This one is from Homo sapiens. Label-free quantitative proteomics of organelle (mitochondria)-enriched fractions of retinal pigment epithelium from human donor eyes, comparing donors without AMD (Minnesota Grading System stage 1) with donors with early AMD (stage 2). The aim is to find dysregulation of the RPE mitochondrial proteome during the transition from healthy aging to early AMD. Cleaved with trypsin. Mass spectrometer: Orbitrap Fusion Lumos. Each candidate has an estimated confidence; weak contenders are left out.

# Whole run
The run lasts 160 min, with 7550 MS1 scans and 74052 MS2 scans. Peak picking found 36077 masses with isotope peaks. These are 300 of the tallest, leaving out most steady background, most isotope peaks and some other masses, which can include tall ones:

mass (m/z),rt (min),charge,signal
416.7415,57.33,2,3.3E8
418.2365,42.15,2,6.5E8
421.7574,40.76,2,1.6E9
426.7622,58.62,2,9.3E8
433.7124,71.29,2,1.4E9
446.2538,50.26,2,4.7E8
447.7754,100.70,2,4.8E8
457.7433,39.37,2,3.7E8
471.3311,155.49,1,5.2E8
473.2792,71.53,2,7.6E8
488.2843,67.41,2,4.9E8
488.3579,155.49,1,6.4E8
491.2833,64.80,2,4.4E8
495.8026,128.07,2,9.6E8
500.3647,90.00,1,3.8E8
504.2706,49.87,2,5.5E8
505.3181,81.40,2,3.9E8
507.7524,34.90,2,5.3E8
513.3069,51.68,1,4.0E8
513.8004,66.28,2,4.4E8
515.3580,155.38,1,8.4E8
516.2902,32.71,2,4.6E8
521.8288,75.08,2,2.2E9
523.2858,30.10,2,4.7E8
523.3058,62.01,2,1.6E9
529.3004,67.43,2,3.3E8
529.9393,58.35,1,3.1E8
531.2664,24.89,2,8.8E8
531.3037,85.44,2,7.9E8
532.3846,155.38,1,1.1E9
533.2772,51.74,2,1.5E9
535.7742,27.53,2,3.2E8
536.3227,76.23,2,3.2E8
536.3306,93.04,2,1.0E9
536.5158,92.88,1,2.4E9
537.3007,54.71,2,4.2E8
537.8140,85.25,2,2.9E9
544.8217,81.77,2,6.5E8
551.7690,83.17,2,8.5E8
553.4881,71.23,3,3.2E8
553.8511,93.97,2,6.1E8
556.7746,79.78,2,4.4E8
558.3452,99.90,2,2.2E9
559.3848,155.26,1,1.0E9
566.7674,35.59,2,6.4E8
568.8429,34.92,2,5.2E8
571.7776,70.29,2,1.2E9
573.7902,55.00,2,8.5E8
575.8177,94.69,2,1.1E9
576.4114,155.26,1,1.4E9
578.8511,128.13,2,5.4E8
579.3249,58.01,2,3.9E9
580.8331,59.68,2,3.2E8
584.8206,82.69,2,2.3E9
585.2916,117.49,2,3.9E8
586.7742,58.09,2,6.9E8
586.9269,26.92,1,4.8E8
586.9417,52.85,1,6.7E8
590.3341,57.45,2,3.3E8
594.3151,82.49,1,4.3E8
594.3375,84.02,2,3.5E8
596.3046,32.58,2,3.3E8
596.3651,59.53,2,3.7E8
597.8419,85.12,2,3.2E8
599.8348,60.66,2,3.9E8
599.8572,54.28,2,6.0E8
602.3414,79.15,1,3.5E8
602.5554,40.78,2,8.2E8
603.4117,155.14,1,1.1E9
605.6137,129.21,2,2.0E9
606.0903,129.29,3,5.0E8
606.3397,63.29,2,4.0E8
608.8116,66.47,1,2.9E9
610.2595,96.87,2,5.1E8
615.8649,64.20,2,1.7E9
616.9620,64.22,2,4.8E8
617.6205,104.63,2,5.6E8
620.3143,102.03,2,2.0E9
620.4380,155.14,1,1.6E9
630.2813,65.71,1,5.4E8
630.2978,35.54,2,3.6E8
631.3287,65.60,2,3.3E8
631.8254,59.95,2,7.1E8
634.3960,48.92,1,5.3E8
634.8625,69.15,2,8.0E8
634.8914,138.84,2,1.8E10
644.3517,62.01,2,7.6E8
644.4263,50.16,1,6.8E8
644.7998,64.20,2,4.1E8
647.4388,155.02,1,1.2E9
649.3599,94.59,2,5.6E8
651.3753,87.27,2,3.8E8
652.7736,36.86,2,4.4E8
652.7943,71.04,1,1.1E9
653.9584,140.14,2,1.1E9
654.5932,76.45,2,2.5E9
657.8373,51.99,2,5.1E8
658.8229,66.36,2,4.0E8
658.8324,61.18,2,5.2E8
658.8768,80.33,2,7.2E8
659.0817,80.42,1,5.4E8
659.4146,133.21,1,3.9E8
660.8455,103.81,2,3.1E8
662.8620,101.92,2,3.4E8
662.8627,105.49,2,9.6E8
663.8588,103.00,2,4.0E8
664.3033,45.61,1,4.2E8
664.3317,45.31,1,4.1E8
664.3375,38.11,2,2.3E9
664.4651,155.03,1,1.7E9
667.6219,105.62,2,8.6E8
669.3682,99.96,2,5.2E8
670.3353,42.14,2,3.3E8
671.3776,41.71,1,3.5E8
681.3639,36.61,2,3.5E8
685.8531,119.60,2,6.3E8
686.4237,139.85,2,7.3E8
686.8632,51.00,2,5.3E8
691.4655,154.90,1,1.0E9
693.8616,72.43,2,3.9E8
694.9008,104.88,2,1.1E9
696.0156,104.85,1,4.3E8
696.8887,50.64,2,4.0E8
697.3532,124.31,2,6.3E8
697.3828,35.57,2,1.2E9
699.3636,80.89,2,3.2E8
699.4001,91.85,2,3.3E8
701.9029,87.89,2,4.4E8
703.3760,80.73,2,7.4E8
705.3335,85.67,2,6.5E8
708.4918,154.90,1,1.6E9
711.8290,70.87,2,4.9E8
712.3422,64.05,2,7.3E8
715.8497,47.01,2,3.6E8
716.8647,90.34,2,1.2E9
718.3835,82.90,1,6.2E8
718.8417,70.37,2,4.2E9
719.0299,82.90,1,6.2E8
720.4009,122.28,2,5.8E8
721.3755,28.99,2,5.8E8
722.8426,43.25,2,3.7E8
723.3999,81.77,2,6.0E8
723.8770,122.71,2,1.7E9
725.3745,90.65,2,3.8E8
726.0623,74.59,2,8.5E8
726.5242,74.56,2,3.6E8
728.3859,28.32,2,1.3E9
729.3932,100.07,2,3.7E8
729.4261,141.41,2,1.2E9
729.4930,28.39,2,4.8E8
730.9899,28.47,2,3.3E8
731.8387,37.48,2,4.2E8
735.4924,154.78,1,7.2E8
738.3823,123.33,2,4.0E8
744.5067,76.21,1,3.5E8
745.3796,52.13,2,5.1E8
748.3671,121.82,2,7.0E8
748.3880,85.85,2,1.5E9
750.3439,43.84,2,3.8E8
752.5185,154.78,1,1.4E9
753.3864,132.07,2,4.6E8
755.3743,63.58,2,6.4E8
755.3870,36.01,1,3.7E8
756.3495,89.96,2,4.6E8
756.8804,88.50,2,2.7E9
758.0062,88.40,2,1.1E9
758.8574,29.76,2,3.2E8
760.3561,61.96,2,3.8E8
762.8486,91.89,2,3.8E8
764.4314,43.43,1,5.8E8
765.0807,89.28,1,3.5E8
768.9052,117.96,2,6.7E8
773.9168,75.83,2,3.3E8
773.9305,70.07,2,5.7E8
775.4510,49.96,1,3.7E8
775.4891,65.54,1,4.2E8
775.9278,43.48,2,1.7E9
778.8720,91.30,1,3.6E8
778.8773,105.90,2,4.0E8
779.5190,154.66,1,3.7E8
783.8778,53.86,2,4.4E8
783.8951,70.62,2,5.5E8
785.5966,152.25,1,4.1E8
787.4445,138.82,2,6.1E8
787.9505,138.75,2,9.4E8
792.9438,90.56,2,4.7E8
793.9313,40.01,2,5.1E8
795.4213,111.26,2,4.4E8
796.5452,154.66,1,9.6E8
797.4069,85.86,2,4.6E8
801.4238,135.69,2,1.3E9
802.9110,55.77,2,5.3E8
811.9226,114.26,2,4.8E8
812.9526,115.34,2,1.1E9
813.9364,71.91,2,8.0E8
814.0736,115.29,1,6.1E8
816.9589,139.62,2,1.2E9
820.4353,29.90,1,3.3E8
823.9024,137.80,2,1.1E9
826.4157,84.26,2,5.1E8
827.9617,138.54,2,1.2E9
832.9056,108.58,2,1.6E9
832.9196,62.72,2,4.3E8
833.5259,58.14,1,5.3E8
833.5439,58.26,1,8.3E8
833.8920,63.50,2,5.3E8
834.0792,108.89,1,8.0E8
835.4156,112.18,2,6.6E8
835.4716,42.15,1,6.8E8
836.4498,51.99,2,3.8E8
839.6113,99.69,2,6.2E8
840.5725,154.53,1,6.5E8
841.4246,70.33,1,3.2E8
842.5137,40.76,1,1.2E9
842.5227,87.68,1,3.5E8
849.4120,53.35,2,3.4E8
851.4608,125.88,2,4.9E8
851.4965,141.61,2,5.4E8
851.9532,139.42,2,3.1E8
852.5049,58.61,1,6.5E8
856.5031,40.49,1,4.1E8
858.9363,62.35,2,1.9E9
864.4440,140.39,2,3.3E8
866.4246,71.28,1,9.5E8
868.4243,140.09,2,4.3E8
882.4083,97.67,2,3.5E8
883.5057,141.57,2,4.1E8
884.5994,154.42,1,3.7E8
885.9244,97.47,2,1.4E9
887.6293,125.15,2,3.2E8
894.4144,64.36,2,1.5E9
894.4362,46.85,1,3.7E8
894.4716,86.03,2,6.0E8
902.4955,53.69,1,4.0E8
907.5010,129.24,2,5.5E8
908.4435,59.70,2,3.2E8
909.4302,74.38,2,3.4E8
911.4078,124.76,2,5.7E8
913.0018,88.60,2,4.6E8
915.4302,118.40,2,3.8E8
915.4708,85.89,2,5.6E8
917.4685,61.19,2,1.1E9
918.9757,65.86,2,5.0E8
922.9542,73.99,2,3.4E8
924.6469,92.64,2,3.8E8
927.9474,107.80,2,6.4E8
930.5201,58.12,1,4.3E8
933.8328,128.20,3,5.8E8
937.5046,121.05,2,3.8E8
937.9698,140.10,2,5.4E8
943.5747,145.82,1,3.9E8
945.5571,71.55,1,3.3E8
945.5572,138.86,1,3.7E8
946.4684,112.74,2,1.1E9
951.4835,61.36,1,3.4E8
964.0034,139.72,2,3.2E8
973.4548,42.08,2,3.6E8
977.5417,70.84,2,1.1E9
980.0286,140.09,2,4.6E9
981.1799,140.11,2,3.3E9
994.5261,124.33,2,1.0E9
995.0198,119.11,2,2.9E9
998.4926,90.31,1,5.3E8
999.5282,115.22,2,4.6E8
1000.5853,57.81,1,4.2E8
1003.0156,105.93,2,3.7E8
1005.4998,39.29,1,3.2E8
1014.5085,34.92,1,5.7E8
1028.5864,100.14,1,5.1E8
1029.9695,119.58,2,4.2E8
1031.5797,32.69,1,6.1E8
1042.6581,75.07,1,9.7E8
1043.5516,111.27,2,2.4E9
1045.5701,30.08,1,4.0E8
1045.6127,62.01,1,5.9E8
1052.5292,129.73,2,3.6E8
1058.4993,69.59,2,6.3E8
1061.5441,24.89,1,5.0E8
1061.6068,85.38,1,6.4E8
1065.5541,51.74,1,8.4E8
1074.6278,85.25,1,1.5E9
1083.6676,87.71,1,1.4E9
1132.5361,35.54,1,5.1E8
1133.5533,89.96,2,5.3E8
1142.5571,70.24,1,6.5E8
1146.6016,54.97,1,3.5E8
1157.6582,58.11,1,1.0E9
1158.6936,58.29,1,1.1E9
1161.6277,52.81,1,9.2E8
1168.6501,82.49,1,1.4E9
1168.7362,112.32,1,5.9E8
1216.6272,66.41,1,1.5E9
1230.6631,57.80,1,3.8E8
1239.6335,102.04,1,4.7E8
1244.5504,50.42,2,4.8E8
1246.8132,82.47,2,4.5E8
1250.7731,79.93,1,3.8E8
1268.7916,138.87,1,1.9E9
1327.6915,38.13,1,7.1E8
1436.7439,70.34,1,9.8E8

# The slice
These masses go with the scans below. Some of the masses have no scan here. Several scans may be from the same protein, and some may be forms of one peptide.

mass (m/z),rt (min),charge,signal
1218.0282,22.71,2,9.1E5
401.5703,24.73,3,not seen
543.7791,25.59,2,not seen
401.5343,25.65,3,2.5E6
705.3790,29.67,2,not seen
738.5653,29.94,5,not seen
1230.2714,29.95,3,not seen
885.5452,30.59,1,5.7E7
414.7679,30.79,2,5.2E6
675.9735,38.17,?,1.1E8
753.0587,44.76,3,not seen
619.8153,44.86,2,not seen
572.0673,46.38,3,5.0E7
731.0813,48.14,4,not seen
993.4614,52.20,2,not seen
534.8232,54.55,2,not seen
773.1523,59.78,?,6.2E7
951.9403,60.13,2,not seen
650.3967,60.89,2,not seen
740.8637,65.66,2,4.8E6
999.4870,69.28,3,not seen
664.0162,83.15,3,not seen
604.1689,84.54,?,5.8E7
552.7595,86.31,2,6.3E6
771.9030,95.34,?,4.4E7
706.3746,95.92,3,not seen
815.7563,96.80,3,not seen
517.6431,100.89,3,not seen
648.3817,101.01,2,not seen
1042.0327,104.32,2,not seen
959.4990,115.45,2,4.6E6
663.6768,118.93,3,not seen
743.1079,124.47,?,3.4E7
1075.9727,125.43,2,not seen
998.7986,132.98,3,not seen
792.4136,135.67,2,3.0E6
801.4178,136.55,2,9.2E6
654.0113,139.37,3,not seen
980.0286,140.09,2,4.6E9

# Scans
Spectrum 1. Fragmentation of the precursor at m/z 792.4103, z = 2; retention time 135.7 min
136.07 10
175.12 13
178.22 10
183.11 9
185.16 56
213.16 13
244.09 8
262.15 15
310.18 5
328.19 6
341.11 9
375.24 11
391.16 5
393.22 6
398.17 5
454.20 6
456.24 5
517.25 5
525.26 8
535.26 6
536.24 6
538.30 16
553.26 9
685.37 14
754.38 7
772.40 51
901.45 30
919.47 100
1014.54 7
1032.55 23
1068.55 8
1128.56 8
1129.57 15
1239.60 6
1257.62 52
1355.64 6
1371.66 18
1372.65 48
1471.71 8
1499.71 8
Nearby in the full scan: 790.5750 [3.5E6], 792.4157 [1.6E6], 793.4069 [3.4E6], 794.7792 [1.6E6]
What each peak is: none made
Peptide: unassigned

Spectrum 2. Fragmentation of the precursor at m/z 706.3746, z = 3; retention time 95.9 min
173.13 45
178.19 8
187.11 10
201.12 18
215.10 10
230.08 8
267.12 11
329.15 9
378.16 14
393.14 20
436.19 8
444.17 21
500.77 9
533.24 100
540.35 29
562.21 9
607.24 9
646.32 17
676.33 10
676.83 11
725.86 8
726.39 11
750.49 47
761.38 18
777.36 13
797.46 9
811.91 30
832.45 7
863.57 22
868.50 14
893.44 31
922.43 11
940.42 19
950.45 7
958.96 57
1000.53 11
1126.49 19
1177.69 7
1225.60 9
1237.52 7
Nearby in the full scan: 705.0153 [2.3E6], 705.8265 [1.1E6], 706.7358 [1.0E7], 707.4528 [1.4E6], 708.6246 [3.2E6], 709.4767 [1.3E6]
What each peak is: 533.24 y4+ | 750.49 b8+ | 540.35 b6+ | 863.57 b9+ | 1126.49 y9+ | 940.42 y7+ | 646.32 y5+ | 777.36 y6+ | 436.19 y3+ | 1177.69 b12+ | 1237.52 y10-NH3+
Peptide: KAIGAVPLIQGEYMIPC(+57.02)EK
Estimated confidence: 99%

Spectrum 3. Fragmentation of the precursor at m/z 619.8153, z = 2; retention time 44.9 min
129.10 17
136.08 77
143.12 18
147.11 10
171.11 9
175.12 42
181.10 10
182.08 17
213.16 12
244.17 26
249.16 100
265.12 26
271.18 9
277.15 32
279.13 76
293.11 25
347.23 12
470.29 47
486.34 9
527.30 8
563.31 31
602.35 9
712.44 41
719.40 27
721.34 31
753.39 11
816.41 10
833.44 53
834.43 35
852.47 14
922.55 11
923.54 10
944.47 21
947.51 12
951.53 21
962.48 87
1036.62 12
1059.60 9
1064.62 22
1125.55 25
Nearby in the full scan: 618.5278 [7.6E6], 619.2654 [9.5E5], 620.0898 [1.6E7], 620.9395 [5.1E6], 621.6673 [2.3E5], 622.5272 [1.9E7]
What each peak is: 249.16 a2+ | 962.48 y9+ | 136.08 Imm-Y | 833.44 y8+ | 277.15 b2+ | 563.31 y5+ | 719.40 y7+ | 265.12 internal-YE-CO | 1125.55 y10+ | 293.11 internal-YE | 944.47 y9-H2O+ | 129.10 y1-H2O+ | 347.23 y3+ | 147.11 y1+ | 816.41 y8-NH3+
Peptide: LYENGVTDSLK
Estimated confidence: 99%
Looks chimeric with: GLEARPEVVLR, 2+, precursor 619.86. Ions: 171.11 b2+ | 175.12 y1+ | 486.34 y4+ | 527.30 b5+ | 712.44 y6+ | 753.39 b7+ | 951.53 b9+ | 1064.62 b10+

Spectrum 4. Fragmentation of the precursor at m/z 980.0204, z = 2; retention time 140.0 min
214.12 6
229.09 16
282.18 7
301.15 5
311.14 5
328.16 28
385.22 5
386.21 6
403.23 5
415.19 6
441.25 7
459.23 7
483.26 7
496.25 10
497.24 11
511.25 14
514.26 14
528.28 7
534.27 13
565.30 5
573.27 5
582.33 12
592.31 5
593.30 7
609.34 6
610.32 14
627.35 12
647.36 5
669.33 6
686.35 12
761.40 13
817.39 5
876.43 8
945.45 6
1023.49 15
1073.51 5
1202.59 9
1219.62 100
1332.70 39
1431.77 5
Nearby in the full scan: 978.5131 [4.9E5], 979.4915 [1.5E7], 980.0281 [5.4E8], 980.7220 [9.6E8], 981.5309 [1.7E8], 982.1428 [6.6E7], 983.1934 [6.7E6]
What each peak is: 1219.62 y10+ | 1332.70 y11+ | 328.16 internal-VNN | 229.09 internal-NN | 1023.49 y8+ | 511.25 b5-NH3+ | 761.40 y6+ | 534.27 y4+ | 686.35 internal-PVFDNL | 627.35 b6+ | 1202.59 y10-NH3+ | 876.43 y7+ | 441.25 internal-NNVL | 528.28 b5+ | 459.23 internal-PVFD | 282.18 b3-H2O+ | 609.34 b6-H2O+ | 415.19 internal-SVNN | 386.21 y3-NH3+ | 214.12 internal-VN | 647.36 y5+ | 385.22 y3-H2O+ | 1431.77 y12+ | 403.23 y3+ | 301.15 internal-SVN | 573.27 internal-PVFDN
Peptide: ISVNNVLPVFDNLMQQK
Estimated confidence: 99%

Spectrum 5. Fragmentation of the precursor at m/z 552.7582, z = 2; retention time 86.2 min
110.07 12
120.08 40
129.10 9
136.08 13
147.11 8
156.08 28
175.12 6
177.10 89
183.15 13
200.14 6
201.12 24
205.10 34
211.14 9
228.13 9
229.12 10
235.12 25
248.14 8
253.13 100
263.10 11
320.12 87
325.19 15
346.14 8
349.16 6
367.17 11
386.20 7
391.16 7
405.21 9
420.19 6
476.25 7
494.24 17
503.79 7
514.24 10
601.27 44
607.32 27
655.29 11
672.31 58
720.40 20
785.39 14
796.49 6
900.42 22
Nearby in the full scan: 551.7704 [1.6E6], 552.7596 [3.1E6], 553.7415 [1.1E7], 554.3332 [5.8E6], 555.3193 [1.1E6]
What each peak is: none made
Peptide: unidentified

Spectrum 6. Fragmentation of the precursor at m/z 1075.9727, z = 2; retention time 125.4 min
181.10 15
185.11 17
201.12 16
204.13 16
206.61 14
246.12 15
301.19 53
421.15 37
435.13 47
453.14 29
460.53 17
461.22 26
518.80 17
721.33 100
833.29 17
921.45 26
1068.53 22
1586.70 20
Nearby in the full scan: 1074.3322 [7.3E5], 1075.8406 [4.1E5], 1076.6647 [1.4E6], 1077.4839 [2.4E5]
What each peak is: 721.33 y6+ | 301.19 y3+ | 435.13 b3-H2O+ | 421.15 internal-PYC(+57.02) | 453.14 b3+ | 461.22 y4+ | 921.45 y8+ | 1068.53 y9+ | 204.13 y2+ | 201.12 internal-IS
Peptide: EYC(+57.02)ISSDDLFSLPYC(+57.02)PGK
Estimated confidence: 90%

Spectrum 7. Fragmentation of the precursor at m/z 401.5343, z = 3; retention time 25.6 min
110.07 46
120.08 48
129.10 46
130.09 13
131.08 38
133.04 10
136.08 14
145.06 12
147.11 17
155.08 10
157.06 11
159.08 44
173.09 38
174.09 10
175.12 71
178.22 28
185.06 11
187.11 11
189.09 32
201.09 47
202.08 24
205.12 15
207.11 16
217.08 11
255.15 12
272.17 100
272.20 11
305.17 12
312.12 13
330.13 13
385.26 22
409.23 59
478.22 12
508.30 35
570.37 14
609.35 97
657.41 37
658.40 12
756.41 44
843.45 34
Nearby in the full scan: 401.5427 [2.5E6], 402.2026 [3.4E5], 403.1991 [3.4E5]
What each peak is: 272.17 y2+ | 609.35 y5+ | 175.12 y1+ | 409.23 y3+ | 120.08 Imm-F | 110.07 Imm-H | 159.08 b2+ | 756.41 y6+ | 131.08 a2+ | 508.30 y4+ | 843.45 y7+ | 202.08 internal-SN | 205.12 y3++ | 305.17 y5++ | 145.06 internal-GS | 255.15 y2-NH3+ | 174.09 internal-SN-CO
Peptide: TGSNSFTVHPR
Estimated confidence: 99%

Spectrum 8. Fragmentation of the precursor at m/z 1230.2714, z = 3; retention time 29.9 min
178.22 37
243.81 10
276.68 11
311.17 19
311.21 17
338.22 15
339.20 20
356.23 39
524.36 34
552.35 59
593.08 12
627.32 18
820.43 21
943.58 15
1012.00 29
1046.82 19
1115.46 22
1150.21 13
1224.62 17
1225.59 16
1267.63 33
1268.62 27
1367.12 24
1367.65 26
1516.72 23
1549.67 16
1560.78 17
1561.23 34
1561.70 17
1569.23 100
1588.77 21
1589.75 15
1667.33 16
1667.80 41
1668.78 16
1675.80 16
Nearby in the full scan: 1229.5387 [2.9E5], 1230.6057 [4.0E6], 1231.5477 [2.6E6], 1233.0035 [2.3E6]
What each peak is: 1569.23 y29++ | 552.35 b5+ | 356.23 b3+ | 524.36 a5+ | 1267.63 y12+ | 1012.00 y19++ | 1588.77 y15+ | 339.20 b3-NH3+ | 311.17 internal-NPV | 627.32 y6+ | 1224.62 p-NH3+++ | 1667.33 y31++ | 1675.80 y16+ | 338.22 b3-H2O+ | 276.68 b5++
Peptide: KLNPVPGSYPTQSC(+57.02)HPHLSPSHPVSQTQHASGQK
Estimated confidence: 60%

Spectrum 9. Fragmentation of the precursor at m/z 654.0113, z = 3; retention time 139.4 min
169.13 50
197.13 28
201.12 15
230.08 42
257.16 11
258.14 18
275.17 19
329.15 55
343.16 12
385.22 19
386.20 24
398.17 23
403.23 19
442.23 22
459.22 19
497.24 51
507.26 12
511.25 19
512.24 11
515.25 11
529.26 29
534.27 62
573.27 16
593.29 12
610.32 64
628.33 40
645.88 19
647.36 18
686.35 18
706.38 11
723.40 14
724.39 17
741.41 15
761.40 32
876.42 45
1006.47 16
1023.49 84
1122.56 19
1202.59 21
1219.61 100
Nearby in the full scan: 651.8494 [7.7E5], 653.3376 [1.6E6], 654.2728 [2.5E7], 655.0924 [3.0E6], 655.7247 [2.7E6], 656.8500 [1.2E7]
Against scan 4, this peptide measures about 0.99 Da heavier. Shared peaks include that scan's y3+, y4+, y5+, y6+, y7+, y8+ and y10+. Shifted by that mass: scan 4's b5+ to 529.26, b6+ to 628.33.
What each peak is: 1219.61 y10+ | 1023.49 y8+ | 534.27 y4+ | 329.15 internal-VNN(+0.98) | 169.13 internal-PV-CO | 876.42 y7+ | 230.08 internal-NN(+0.98) | 628.33 b6+ | 761.40 y6+ | 529.26 b5+ | 197.13 internal-PV | 386.20 y3-NH3+ | 442.23 internal-NN(+0.98)VL | 1202.59 y10-NH3+ | 511.25 b5-H2O+ | 275.17 y2+ | 459.22 internal-PVFD | 1122.56 y9+ | 385.22 y3-H2O+ | 403.23 y3+ | 686.35 internal-PVFDNL | 647.36 y5+ | 258.14 y2-NH3+ | 724.39 b7-NH3+ | 573.27 internal-PVFDN | 1006.47 y8-NH3+ | 741.41 b7+ | 201.12 b2+ | 723.40 b7-H2O+ | 343.16 internal-DNL | 257.16 y2-H2O+
Peptide: ISVNN(+0.98)VLPVFDNLMQQK
Estimated confidence: 50%
Lower-ranked matches: ISVN(+0.98)NVLPVFDNLMQQK 45%
Localization is not certain.

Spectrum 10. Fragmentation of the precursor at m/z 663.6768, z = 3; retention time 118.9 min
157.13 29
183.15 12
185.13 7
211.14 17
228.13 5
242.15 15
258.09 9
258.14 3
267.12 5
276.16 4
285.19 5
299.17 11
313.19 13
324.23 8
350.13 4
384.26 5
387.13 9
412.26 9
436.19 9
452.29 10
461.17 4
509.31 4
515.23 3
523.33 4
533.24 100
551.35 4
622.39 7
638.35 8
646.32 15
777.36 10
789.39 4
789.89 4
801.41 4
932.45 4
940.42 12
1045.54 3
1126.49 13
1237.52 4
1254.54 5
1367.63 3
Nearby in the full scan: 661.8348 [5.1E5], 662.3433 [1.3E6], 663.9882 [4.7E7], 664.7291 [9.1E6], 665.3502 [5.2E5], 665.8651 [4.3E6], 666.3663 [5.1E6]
Relative to scan 2, the neutral mass is about 128.09 Da lighter. Recurring here: scan 2's y3+, y4+, y5+, y6+, y7+ and y9+. Moved by the same mass: scan 2's b6+ to 412.26 (b5+ here), b8+ to 622.39 (b7+ here).
What each peak is: 533.24 y4+ | 157.13 a2+ | 211.14 internal-PL | 242.15 b3+ | 646.32 y5+ | 1126.49 y9+ | 313.19 b4+ | 183.15 internal-PL-CO | 940.42 y7+ | 299.17 internal-IQG | 777.36 y6+ | 452.29 internal-PLIQ | 436.19 y3+ | 258.09 internal-PC(+57.02) | 387.13 internal-PC(+57.02)E | 412.26 b5+ | 324.23 internal-PLI | 638.35 internal-PLIQGE | 185.13 b2+ | 622.39 b7+ | 384.26 a5+ | 285.19 a4+ | 1254.54 y10+ | 228.13 internal-GAV | 267.12 y4++ | 1237.52 y10-NH3+ | 350.13 internal-GEY | 509.31 b6+ | 789.89 y13++ isotope | 789.39 y13++ | 276.16 y2+ | 515.23 y4-H2O+ | 1367.63 y11+ | 258.14 y2-H2O+
Peptide: AIGAVPLIQGEYMIPC(+57.02)EK
Estimated confidence: 99%

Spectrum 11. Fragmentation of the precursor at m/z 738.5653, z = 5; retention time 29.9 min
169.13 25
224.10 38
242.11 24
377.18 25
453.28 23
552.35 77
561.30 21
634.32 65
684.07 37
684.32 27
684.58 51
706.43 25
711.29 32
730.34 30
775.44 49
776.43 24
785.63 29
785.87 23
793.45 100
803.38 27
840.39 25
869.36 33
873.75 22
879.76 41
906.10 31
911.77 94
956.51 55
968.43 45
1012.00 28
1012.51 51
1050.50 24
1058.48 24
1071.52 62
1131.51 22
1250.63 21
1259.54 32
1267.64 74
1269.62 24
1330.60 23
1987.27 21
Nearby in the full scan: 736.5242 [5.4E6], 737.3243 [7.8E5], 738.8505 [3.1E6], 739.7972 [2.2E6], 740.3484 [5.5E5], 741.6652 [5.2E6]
What each peak is: 793.45 b8+ | 911.77 y25+++ | 552.35 b5+ | 1267.64 y12+ | 634.32 y12++ | 1071.52 y10+ | 956.51 b9+ | 775.44 b8-H2O+ | 224.10 internal-PGS-H2O | 711.29 internal-PTQSC(+57.02)H | 706.43 b7+ | 776.43 b8-NH3+ | 242.11 internal-PGS | 453.28 b4+
Peptide: KLNPVPGSYPTQSC(+57.02)HPHLSPSHPVSQTQHASGQK
Estimated confidence: 60%

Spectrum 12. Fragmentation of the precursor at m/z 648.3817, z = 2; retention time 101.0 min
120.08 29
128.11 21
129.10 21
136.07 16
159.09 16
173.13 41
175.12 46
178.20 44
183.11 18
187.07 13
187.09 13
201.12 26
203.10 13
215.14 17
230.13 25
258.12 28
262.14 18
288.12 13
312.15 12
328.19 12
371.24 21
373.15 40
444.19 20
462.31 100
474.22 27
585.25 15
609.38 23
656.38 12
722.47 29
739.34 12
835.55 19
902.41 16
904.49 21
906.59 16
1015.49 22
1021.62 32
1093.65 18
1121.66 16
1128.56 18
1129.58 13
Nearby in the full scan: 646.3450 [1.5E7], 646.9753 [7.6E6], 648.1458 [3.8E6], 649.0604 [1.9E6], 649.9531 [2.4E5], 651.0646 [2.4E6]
What each peak is: 462.31 y8++ | 175.12 y1+ | 373.15 b3+ | 1021.62 y9-NH3+ | 722.47 y6-NH3+ | 258.12 b2+ | 230.13 a2+ | 609.38 y5-NH3+ | 371.24 y3+ | 444.19 b4+ | 835.55 y7-NH3+ | 1093.65 a10+ | 1121.66 b10+ | 159.09 Imm-W | 906.59 y8-NH3+ | 187.07 internal-DA
Peptide: AWDALIVRPVR
Estimated confidence: 99%

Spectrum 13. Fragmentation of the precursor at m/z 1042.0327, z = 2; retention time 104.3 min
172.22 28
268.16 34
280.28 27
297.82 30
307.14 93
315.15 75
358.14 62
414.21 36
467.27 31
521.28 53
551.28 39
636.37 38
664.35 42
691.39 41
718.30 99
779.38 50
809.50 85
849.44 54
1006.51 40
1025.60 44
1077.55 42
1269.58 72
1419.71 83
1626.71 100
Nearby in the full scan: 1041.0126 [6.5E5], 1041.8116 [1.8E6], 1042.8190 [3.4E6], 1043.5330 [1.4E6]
What each peak is: 307.14 y2+ | 1419.71 y13+ | 315.15 b2+ | 849.44 y8+ | 521.28 y4+ | 779.38 b6+ | 1077.55 y10+ | 664.35 b5+ | 691.39 y6+ | 1006.51 b8+ | 551.28 b4+ | 414.21 b3+
Peptide: WQVHLDQVEVASGLTLC(+57.02)K
Estimated confidence: 99%

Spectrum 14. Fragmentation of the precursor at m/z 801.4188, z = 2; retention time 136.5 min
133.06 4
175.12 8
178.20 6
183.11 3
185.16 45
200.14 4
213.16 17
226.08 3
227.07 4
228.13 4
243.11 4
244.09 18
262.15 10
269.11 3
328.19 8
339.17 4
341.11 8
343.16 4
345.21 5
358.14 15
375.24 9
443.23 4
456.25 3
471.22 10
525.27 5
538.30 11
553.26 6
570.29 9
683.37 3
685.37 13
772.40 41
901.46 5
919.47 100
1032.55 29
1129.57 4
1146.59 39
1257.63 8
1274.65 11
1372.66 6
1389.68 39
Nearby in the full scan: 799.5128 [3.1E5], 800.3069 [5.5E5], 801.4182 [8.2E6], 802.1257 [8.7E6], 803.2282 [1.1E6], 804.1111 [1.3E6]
What each peak is: 919.47 y7+ | 185.16 a2+ | 772.40 y6+ | 1146.59 y9+ | 1389.68 y11+ | 1032.55 y8+ | 244.09 internal-DQ | 213.16 b2+ | 358.14 internal-DQN | 685.37 y5+ | 1274.65 y10+ | 538.30 y4+ | 471.22 internal-DQNI | 262.15 y2+ | 570.29 b5+ | 375.24 y3+ | 1257.63 y10-NH3+ | 175.12 y1+ | 328.19 b3+ | 553.26 b5-NH3+ | 1372.66 y11-NH3+ | 901.46 y7-H2O+ | 1129.57 y9-NH3+ | 200.14 internal-NI-CO | 243.11 internal-QN | 228.13 internal-NI | 343.16 internal-VDQ | 683.37 b6+ | 456.25 b4+
Peptide: LVDQNIFSFYLSR
Estimated confidence: 99%

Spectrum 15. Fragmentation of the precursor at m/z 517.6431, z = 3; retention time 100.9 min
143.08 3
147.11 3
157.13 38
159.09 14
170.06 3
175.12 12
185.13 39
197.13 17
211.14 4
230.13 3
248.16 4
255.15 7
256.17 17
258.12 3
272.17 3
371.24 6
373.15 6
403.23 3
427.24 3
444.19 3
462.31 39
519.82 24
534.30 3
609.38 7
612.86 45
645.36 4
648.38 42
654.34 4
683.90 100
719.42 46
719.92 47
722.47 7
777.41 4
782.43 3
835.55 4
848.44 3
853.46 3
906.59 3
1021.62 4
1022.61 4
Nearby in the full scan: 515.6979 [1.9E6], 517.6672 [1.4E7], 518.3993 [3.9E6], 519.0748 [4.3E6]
Against scan 12, this peptide measures about 255.16 Da heavier. The peaks in common include scan 12's y1+, y3+ and y8++.
What each peak is: 683.90 y12++ | 719.92 y13++ isotope | 719.42 y13++ | 612.86 y10++ | 648.38 y11++ | 185.13 b2+ | 462.31 y8++ | 157.13 a2+ | 519.82 y9++ | 197.13 internal-PV | 256.17 b3+ | 159.09 Imm-W | 175.12 y1+ | 609.38 y5-NH3+ | 722.47 y6-NH3+ | 373.15 internal-AWD | 371.24 y3+ | 1021.62 y9-NH3+ | 1022.61 y9-NH3+ isotope | 835.55 y7-NH3+ | 906.59 y8-NH3+ | 143.08 internal-AA | 444.19 internal-AAWD | 258.12 internal-AW | 230.13 internal-AW-CO
Peptide: LAAAWDALIVRPVR
Estimated confidence: 98%

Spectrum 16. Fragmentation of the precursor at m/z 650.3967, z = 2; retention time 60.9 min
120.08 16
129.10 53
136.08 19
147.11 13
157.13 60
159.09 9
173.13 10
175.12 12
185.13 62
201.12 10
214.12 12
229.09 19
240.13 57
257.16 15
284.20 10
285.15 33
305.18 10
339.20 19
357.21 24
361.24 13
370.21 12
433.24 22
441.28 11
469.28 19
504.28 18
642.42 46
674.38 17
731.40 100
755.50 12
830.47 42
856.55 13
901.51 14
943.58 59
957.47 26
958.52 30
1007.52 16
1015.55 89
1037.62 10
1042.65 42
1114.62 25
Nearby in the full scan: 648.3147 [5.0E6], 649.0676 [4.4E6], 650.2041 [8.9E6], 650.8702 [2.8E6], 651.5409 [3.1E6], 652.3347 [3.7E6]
What each peak is: 943.58 y9+ | 240.13 b2-H2O+ | 129.10 y1-H2O+ | 642.42 y6+ | 1042.65 y10+ | 357.21 b3+ | 339.20 b3-H2O+ | 361.24 y3+ | 147.11 y1+ | 856.55 y8+ | 755.50 y7+
Peptide: EKVSTLPAITLK
Estimated confidence: 99%

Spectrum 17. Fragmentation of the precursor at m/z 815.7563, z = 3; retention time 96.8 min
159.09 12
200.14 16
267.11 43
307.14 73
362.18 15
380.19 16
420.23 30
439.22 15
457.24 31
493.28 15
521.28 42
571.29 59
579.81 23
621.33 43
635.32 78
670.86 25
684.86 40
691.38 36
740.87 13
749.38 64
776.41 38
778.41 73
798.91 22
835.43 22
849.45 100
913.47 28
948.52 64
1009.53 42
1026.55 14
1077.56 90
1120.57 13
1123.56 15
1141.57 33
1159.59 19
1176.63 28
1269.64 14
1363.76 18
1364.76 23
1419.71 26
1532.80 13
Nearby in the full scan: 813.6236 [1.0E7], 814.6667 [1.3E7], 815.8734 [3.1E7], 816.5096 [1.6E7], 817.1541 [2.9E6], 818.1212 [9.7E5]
Compared with scan 13, the neutral mass is about 362.20 Da heavier. Recurring here: that scan's y2+, y4+, y6+, y8+, y10+ and y13+. Shifted by that mass: that scan's b3+ to 776.41 (b6+ here), b4+ to 913.47 (b7+ here), b5+ to 1026.55 (b8+ here), b6+ to 1141.57 (b9+ here).
What each peak is: 849.45 y8+ | 1077.56 y10+ | 635.32 b10++ | 778.41 y7+ | 307.14 y2+ | 948.52 y9+ | 749.38 b12++ | 571.29 b9++ | 521.28 y4+ | 684.86 b11++ | 776.41 b6+ | 691.38 y6+ | 1141.57 b9+ | 457.24 b7++ | 420.23 y3+ | 1176.63 y11+ | 913.47 b7+ | 1419.71 y13+ | 798.91 b13++ | 835.43 y15++ | 200.14 b2+ | 380.19 b6-NH3++ | 1123.56 y19++ | 1026.55 b8+ | 1269.64 b10+ | 740.87 b12-NH3++ | 1532.80 y14+ | 159.09 Imm-W
Peptide: KAYWQVHLDQVEVASGLTLC(+57.02)K
Estimated confidence: 99%

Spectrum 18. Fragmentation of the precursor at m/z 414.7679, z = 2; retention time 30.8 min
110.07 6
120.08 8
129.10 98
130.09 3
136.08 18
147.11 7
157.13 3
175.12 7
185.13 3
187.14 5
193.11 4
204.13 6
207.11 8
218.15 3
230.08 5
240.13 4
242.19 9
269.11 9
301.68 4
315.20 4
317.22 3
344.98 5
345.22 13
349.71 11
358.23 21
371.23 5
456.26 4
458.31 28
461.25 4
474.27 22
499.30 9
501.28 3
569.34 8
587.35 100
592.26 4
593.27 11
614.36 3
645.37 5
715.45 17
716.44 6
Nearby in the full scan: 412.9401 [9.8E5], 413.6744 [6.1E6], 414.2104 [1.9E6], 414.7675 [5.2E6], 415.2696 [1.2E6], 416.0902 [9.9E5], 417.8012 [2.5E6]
What each peak is: 587.35 y5+ | 458.31 y4+ | 358.23 y6++ | 715.45 y6+ | 345.22 y3+ | 349.71 y6-NH3++ | 242.19 b2+ | 569.34 y5-H2O+ | 371.23 b3+ | 456.26 internal-EIGR
Peptide: LKEIGRI
Estimated confidence: 60%

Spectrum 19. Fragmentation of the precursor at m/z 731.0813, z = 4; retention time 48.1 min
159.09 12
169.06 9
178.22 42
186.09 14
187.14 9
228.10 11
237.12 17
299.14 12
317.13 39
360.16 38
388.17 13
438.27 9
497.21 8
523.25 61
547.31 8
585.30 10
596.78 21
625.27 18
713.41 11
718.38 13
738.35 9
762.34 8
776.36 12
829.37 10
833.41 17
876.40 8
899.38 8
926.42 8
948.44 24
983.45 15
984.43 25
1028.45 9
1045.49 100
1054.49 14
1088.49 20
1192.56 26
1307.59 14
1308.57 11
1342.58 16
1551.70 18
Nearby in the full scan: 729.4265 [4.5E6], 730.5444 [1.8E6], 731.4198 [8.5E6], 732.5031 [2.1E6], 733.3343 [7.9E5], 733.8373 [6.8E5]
What each peak is: 1045.49 y9+ | 523.25 y9++ | 317.13 b3+ | 360.16 internal-PFD | 1192.56 y10+ | 948.44 y8+ | 596.78 y10++ | 1088.49 y19++ | 1551.70 y13+ | 833.41 y7+ | 186.09 internal-GQ | 1307.59 y11+ | 718.38 y6+ | 388.17 b4+ | 776.36 y13++
Peptide: MGQAGSTISNSHAQPFDFPDDNQNSKK
Estimated confidence: 90%

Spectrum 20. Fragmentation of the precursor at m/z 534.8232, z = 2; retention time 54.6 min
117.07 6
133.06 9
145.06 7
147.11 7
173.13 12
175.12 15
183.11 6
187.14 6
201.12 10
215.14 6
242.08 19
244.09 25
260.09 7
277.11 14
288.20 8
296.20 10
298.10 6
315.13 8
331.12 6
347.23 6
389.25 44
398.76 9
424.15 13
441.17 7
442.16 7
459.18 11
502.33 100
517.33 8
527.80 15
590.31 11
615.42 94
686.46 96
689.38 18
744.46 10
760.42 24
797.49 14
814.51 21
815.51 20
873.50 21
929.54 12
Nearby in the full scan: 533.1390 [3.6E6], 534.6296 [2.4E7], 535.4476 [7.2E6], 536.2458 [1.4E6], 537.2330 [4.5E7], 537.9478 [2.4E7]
What each peak is: 744.46 y8+ | 517.33 y5+ | 147.11 y1+ | 347.23 y3+
Peptide: QPVGGLGLSIK
Estimated confidence: 80%

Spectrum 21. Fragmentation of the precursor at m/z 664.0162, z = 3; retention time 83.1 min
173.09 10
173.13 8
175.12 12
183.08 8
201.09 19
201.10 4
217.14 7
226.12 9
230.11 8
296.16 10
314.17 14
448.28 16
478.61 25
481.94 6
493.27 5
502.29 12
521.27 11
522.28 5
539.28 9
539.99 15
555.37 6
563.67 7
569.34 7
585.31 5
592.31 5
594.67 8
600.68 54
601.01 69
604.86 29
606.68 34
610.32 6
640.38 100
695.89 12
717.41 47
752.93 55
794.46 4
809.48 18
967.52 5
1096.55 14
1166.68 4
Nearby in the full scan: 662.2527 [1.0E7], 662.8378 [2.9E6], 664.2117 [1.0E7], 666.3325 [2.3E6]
What each peak is: none made
Peptide: no confident match

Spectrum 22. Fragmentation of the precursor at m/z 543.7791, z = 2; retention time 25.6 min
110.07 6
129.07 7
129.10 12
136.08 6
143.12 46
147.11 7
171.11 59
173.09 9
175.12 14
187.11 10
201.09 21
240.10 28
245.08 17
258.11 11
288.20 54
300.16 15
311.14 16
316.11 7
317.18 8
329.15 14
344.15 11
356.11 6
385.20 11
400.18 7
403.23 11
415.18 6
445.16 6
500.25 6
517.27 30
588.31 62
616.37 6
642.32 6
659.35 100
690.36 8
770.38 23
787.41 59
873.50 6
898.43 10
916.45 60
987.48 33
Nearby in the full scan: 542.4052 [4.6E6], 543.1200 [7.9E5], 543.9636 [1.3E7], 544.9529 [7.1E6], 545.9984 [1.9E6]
What each peak is: 659.35 y6+ | 588.31 y5+ | 916.45 y8+ | 787.41 y7+ | 171.11 b2+ | 288.20 y2+ | 143.12 a2+ | 987.48 y9+ | 517.27 y4+ | 240.10 internal-EQ-H2O | 770.38 y7-NH3+ | 201.09 internal-AE | 311.14 internal-AEQ-H2O | 300.16 b3+ | 329.15 internal-AEQ | 175.12 y1+ | 403.23 y3+ | 385.20 y7-H2O++ | 258.11 internal-EQ | 898.43 y8-H2O+ | 173.09 internal-AE-CO | 400.18 internal-AEQA | 500.25 y4-NH3+ | 642.32 y6-NH3+
Peptide: VAEQAANDLR
Estimated confidence: 99%

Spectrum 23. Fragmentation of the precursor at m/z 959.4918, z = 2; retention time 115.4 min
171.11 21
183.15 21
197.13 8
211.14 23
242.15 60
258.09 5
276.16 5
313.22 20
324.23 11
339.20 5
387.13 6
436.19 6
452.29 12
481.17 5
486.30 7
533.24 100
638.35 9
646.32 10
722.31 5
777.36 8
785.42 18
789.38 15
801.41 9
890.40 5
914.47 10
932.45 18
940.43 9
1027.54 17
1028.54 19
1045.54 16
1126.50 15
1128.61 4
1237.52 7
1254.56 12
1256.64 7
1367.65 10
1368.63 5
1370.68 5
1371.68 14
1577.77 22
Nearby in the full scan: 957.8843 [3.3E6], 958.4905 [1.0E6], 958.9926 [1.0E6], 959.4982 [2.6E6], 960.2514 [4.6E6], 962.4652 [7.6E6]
Compared with scan 10, the neutral mass is about 71.04 Da lighter. The peaks in common include scan 10's y4+, y5+, y6+, y7+, y9+, y10+, y11+ and y13++. Moved by the same mass: scan 10's b3+ to 171.11 (b2+ here), b4+ to 242.15 (b3+ here).
What each peak is: 533.24 y4+ | 242.15 b3+ | 211.14 internal-PL | 1577.77 y13+ | 183.15 internal-PL-CO | 171.11 b2+ | 1126.50 y9+ | 789.38 y13++ | 452.29 internal-PLIQ | 1254.56 y10+ | 324.23 internal-PLI | 1367.65 y11+ | 646.32 y5+ | 638.35 internal-PLIQGE | 940.43 y7+ | 197.13 internal-VP | 777.36 y6+ | 1237.52 y10-NH3+ | 387.13 internal-PC(+57.02)E | 436.19 y3+ | 276.16 y2+ | 258.09 internal-PC(+57.02)
Peptide: IGAVPLIQGEYMIPC(+57.02)EK
Estimated confidence: 99%

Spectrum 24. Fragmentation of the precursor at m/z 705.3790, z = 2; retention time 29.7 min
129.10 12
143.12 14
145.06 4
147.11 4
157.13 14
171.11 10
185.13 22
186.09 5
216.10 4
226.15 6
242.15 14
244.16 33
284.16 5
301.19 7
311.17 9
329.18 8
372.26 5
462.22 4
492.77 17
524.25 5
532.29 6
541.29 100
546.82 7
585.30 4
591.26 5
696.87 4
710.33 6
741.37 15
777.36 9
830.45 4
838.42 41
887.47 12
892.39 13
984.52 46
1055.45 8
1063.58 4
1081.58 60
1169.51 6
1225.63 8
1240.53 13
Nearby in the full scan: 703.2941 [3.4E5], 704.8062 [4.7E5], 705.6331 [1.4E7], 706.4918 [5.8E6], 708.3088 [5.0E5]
What each peak is: 541.29 y10++ | 1081.58 y10+ | 984.52 y9+ | 244.16 y2+ | 185.13 b2+ | 492.77 y9++ | 157.13 a2+ | 242.15 b3+ | 129.10 y1-H2O+ | 887.47 y8+ | 311.17 b4-H2O+ | 1225.63 y12+ | 329.18 b4+ | 301.19 a4+ | 532.29 y10-H2O++ | 226.15 y2-H2O+ | 524.25 internal-PPGSGQ | 372.26 y3+ | 186.09 internal-GQ | 147.11 y1+ | 145.06 internal-GS | 1063.58 y10-H2O+ | 830.45 y7+ | 696.87 p-NH3++ | 216.10 internal-AGS
Peptide: LAGSPPGSGQWKPK
Estimated confidence: 99%
Looks chimeric with: AVANYDSVEEGEK, 2+, precursor 705.82. Ions: 171.11 b2+ | 462.22 y4+ | 591.26 y5+ | 777.36 y7+ | 892.39 y8+ | 1055.45 y9+ | 1240.53 y11+

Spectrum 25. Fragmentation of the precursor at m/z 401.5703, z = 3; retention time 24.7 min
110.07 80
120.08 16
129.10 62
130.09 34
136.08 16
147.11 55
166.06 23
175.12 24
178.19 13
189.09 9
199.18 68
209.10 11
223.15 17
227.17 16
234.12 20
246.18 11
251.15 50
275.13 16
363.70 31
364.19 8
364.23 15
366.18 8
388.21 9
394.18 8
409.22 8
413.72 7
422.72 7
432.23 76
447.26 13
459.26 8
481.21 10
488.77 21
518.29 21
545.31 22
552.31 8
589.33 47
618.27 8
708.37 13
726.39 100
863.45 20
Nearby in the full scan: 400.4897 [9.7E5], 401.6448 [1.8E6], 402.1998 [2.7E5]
What each peak is: 726.39 y7+ | 110.07 Imm-H | 432.23 y8++ | 199.18 a2+ | 129.10 y1-H2O+ | 147.11 y1+ | 251.15 internal-LH | 589.33 y6+ | 130.09 y1-NH3+ | 363.70 y7++ | 545.31 y10++ | 488.77 y9++ | 518.29 y5+ | 863.45 y8+ | 223.15 internal-LH-CO | 275.13 internal-HH | 227.17 b2+ | 364.23 internal-LLH | 708.37 y7-H2O+ | 447.26 y4+ | 209.10 internal-HA | 246.18 y2+ | 388.21 internal-LHH | 394.18 internal-HAAN
Peptide: ILLHHAANSVK
Estimated confidence: 99%

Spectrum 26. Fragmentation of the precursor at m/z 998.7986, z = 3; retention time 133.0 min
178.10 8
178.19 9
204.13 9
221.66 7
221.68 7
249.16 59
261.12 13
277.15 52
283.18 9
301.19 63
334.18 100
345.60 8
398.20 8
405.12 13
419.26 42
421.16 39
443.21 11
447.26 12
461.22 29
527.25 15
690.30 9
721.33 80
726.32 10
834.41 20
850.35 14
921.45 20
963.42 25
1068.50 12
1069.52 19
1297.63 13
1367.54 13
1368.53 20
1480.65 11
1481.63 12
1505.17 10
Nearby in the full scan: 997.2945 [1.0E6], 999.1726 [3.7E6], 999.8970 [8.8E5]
Compared with scan 6, the neutral mass is about 843.44 Da heavier. Shared peaks include scan 6's y2+, y3+, y4+, y6+ and y8+.
What each peak is: 334.18 b3+ | 721.33 y6+ | 301.19 y3+ | 249.16 a2+ | 277.15 b2+ | 419.26 a4+ | 421.16 internal-PYC(+57.02) | 461.22 y4+ | 921.45 y8+ | 834.41 y7+ | 527.25 internal-PGDKE | 261.12 internal-PY | 405.12 internal-SSDD | 1068.50 y9+ | 447.26 b4+ | 690.30 internal-PGDKEY | 204.13 y2+ | 283.18 y3-H2O+ | 398.20 internal-PGDK
Peptide: YLGIPGDKEYC(+57.02)ISSDDLFSLPYC(+57.02)PGK
Estimated confidence: 90%

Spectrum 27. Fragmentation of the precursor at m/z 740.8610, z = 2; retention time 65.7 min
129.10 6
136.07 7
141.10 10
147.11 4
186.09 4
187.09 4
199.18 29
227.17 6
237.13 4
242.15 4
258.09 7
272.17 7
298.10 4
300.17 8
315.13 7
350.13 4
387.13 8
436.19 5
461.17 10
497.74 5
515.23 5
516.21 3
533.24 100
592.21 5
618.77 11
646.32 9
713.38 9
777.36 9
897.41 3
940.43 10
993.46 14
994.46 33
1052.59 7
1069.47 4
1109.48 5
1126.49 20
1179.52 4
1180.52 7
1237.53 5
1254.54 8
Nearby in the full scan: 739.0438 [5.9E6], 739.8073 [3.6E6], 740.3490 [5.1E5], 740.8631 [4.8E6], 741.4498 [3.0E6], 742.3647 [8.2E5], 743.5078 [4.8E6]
Relative to scan 23, this peptide measures about 437.26 Da lighter. Shared peaks include scan 23's y3+, y4+, y5+, y6+, y7+, y9+ and y10+.
What each peak is: 533.24 y4+ | 199.18 a2+ | 1126.49 y9+ | 618.77 y10-H2O++ | 940.43 y7+ | 646.32 y5+ | 777.36 y6+ | 387.13 internal-PC(+57.02)E | 1254.54 y10+ | 136.07 Imm-Y | 315.13 internal-QGE | 258.09 internal-PC(+57.02) | 227.17 b2+ | 129.10 y1-H2O+ | 1237.53 y10-NH3+ | 515.23 y4-H2O+ | 436.19 y3+ | 242.15 internal-IQ | 350.13 internal-GEY | 147.11 y1+ | 1069.47 y8+ | 186.09 internal-QG | 516.21 y4-NH3+
Peptide: LIQGEYMIPC(+57.02)EK
Estimated confidence: 99%

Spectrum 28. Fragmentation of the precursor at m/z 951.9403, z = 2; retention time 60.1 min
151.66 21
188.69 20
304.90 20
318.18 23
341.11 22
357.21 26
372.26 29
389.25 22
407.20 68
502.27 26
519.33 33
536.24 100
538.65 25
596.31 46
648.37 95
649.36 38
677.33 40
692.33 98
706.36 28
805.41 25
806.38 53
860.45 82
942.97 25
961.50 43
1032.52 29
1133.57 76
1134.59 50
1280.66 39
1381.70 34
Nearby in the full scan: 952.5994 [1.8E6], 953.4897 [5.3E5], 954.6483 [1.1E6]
What each peak is: 860.45 y7+ | 1133.57 y10+ | 961.50 y8+ | 1280.66 y11+ | 1381.70 y12+ | 519.33 y4+ | 372.26 y3+ | 1032.52 y9+ | 341.11 b4-H2O+
Peptide: EDGGYTFTATPEDFPKK
Estimated confidence: 99%

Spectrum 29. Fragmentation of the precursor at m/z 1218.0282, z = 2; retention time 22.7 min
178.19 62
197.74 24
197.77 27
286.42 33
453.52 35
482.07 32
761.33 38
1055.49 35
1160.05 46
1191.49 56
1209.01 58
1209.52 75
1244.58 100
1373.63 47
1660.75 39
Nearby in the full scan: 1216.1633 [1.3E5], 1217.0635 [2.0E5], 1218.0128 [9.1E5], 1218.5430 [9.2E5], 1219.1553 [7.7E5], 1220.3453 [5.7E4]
What each peak is: 1244.58 y11+ | 1209.52 p-NH3++ | 1209.01 p-H2O++ | 1191.49 b10+ | 1373.63 y12+ | 1660.75 y15+ | 761.33 y7+
Peptide: LKEC(+57.02)EDASEEPEEKDANQGEK
Estimated confidence: 60%

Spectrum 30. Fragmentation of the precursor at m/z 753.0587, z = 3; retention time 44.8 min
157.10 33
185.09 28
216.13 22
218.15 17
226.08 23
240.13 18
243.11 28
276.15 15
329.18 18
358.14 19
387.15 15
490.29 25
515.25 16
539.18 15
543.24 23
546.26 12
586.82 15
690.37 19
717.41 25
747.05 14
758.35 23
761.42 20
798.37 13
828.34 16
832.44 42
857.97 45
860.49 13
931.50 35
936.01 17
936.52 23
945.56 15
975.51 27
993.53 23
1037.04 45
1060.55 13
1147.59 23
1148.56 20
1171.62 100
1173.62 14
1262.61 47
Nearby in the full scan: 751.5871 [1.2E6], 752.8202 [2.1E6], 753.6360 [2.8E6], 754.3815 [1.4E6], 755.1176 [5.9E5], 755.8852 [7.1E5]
What each peak is: 1171.62 y11+ | 857.97 y17++ | 1037.04 y21++ | 157.10 a2+ | 185.09 b2+ | 975.51 y9+ | 993.53 y20++ | 543.24 b6+ | 936.52 y19++ isotope | 216.13 internal-SK | 761.42 y7+ | 690.37 y6+ | 329.18 internal-GSLA | 936.01 y19++ | 515.25 a6+ | 387.15 b4+ | 747.05 p-H2O+++ | 860.49 y8+
Peptide: SPSN(+0.98)GVGSLASKPVDVASDNVKK
Estimated confidence: 90%

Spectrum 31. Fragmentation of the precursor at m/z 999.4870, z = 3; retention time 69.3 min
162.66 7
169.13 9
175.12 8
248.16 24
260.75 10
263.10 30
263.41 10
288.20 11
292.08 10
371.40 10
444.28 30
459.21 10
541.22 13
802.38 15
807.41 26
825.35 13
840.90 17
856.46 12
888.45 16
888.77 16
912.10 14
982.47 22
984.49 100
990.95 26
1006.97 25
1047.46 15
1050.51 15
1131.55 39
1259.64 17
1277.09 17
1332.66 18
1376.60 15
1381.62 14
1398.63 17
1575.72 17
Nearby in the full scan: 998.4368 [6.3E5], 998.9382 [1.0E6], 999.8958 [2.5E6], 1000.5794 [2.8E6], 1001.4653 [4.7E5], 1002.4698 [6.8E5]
What each peak is: 984.49 y9+ | 1131.55 y10+ | 263.10 b2+ | 444.28 y4+ | 1006.97 b17++ | 248.16 y2+ | 1398.63 b12+ | 1277.09 b22++ | 1259.64 y11+ | 541.22 internal-PDDVN
Peptide: FDAPEDSHLEKEPLEKFPDDVNPVTK
Estimated confidence: 60%

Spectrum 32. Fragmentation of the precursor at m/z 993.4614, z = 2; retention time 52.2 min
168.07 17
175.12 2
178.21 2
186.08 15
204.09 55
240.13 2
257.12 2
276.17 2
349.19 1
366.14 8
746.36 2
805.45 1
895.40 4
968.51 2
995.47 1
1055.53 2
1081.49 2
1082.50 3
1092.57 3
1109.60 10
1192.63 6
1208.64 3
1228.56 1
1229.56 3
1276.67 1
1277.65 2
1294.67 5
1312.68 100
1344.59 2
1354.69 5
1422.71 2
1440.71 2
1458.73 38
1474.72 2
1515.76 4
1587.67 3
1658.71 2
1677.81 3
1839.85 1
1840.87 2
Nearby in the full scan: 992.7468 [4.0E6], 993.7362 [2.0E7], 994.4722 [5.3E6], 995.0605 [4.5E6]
What each peak is: 1312.68 Y1+ | 204.09 ox HexNAc | 1458.73 Y1+Fuc+ | 168.07 ox HexNAc-2H2O | 186.08 ox HexNAc-H2O | 1109.60 Y0+ | 366.14 ox HexHexNAc | 1515.76 Y2+ | 1677.81 Y3+ | 175.12 y1+ | 1840.87 Y4+ isotope | 276.17 y2+ | 240.13 b3-H2O+ | 1839.85 Y4+
Peptide: GSLSYLN(+876.32)VTR
Estimated confidence: 90%

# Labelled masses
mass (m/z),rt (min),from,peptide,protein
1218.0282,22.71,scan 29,LKEC(+57.02)EDASEEPEEKDANQGEK (uncertain),"SLC43A2, if the peptide is right"
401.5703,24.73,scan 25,ILLHHAANSVK,ALDH5A1
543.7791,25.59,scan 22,VAEQAANDLR,MYH14
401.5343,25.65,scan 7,TGSNSFTVHPR,TPRN
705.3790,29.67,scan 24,LAGSPPGSGQWKPK,TPRN
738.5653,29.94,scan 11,KLNPVPGSYPTQSC(+57.02)HPHLSPSHPVSQTQHASGQK (uncertain),"RHBDD2, if the peptide is right"
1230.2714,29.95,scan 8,KLNPVPGSYPTQSC(+57.02)HPHLSPSHPVSQTQHASGQK (uncertain),"RHBDD2, if the peptide is right"
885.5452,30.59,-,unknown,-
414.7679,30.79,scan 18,LKEIGRI (uncertain),-
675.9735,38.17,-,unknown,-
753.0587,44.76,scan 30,SPSN(+0.98)GVGSLASKPVDVASDNVKK,TMEM38B
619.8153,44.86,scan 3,LYENGVTDSLK,CYP20A1
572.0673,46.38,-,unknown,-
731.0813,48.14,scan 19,MGQAGSTISNSHAQPFDFPDDNQNSKK,GJA1
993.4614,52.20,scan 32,GSLSYLN(+876.32)VTR,CTSD
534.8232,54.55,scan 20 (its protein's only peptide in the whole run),QPVGGLGLSIK (uncertain),"SNTG2, if the peptide is right (rests on one peptide)"
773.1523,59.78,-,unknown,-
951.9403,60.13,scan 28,EDGGYTFTATPEDFPKK,TBL2
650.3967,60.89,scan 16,EKVSTLPAITLK,CTSD
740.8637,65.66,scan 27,LIQGEYMIPC(+57.02)EK,CTSD
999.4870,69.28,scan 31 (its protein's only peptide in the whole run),FDAPEDSHLEKEPLEKFPDDVNPVTK (uncertain),"SDHAF4, if the peptide is right (rests on one peptide)"
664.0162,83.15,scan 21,unknown,-
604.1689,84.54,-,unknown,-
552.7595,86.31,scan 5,unknown,-
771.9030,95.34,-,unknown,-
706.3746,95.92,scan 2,KAIGAVPLIQGEYMIPC(+57.02)EK,CTSD
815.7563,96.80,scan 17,KAYWQVHLDQVEVASGLTLC(+57.02)K,CTSD
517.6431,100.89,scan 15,LAAAWDALIVRPVR,ADPGK
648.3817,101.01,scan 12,AWDALIVRPVR,ADPGK
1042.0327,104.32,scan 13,WQVHLDQVEVASGLTLC(+57.02)K,CTSD
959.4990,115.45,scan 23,IGAVPLIQGEYMIPC(+57.02)EK,CTSD
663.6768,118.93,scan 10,AIGAVPLIQGEYMIPC(+57.02)EK,CTSD
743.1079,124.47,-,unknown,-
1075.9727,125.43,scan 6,EYC(+57.02)ISSDDLFSLPYC(+57.02)PGK,TXNRD1
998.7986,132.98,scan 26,YLGIPGDKEYC(+57.02)ISSDDLFSLPYC(+57.02)PGK,TXNRD1
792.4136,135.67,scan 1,unknown,-
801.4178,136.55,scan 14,LVDQNIFSFYLSR,CTSD
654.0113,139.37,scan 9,ISVNN(+0.98)VLPVFDNLMQQK (site uncertain),CTSD
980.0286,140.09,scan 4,ISVNNVLPVFDNLMQQK,CTSD

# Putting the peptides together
- Scans 2, 4, 9, 10, 13, 14, 16, 17, 23, 27 and 32: 10 peptides of Cathepsin D (CTSD, P07339). These scans cover residues 206-235, 257-287 and 313-341 of its 412 residues.
- Scans 6 and 26: 2 peptides of Thioredoxin reductase 1, cytoplasmic (TXNRD1, Q16881). These scans cover residues 317-342 of its 649 residues.
- Scans 7 and 24: 2 peptides of Taperin (TPRN, Q4KMQ1). These scans cover residues 200-210 and 238-251 of its 711 residues.
- Scans 12 and 15: 2 peptides of ADP-dependent glucokinase (ADPGK, Q9BRR6). These scans cover residues 57-70 of its 497 residues.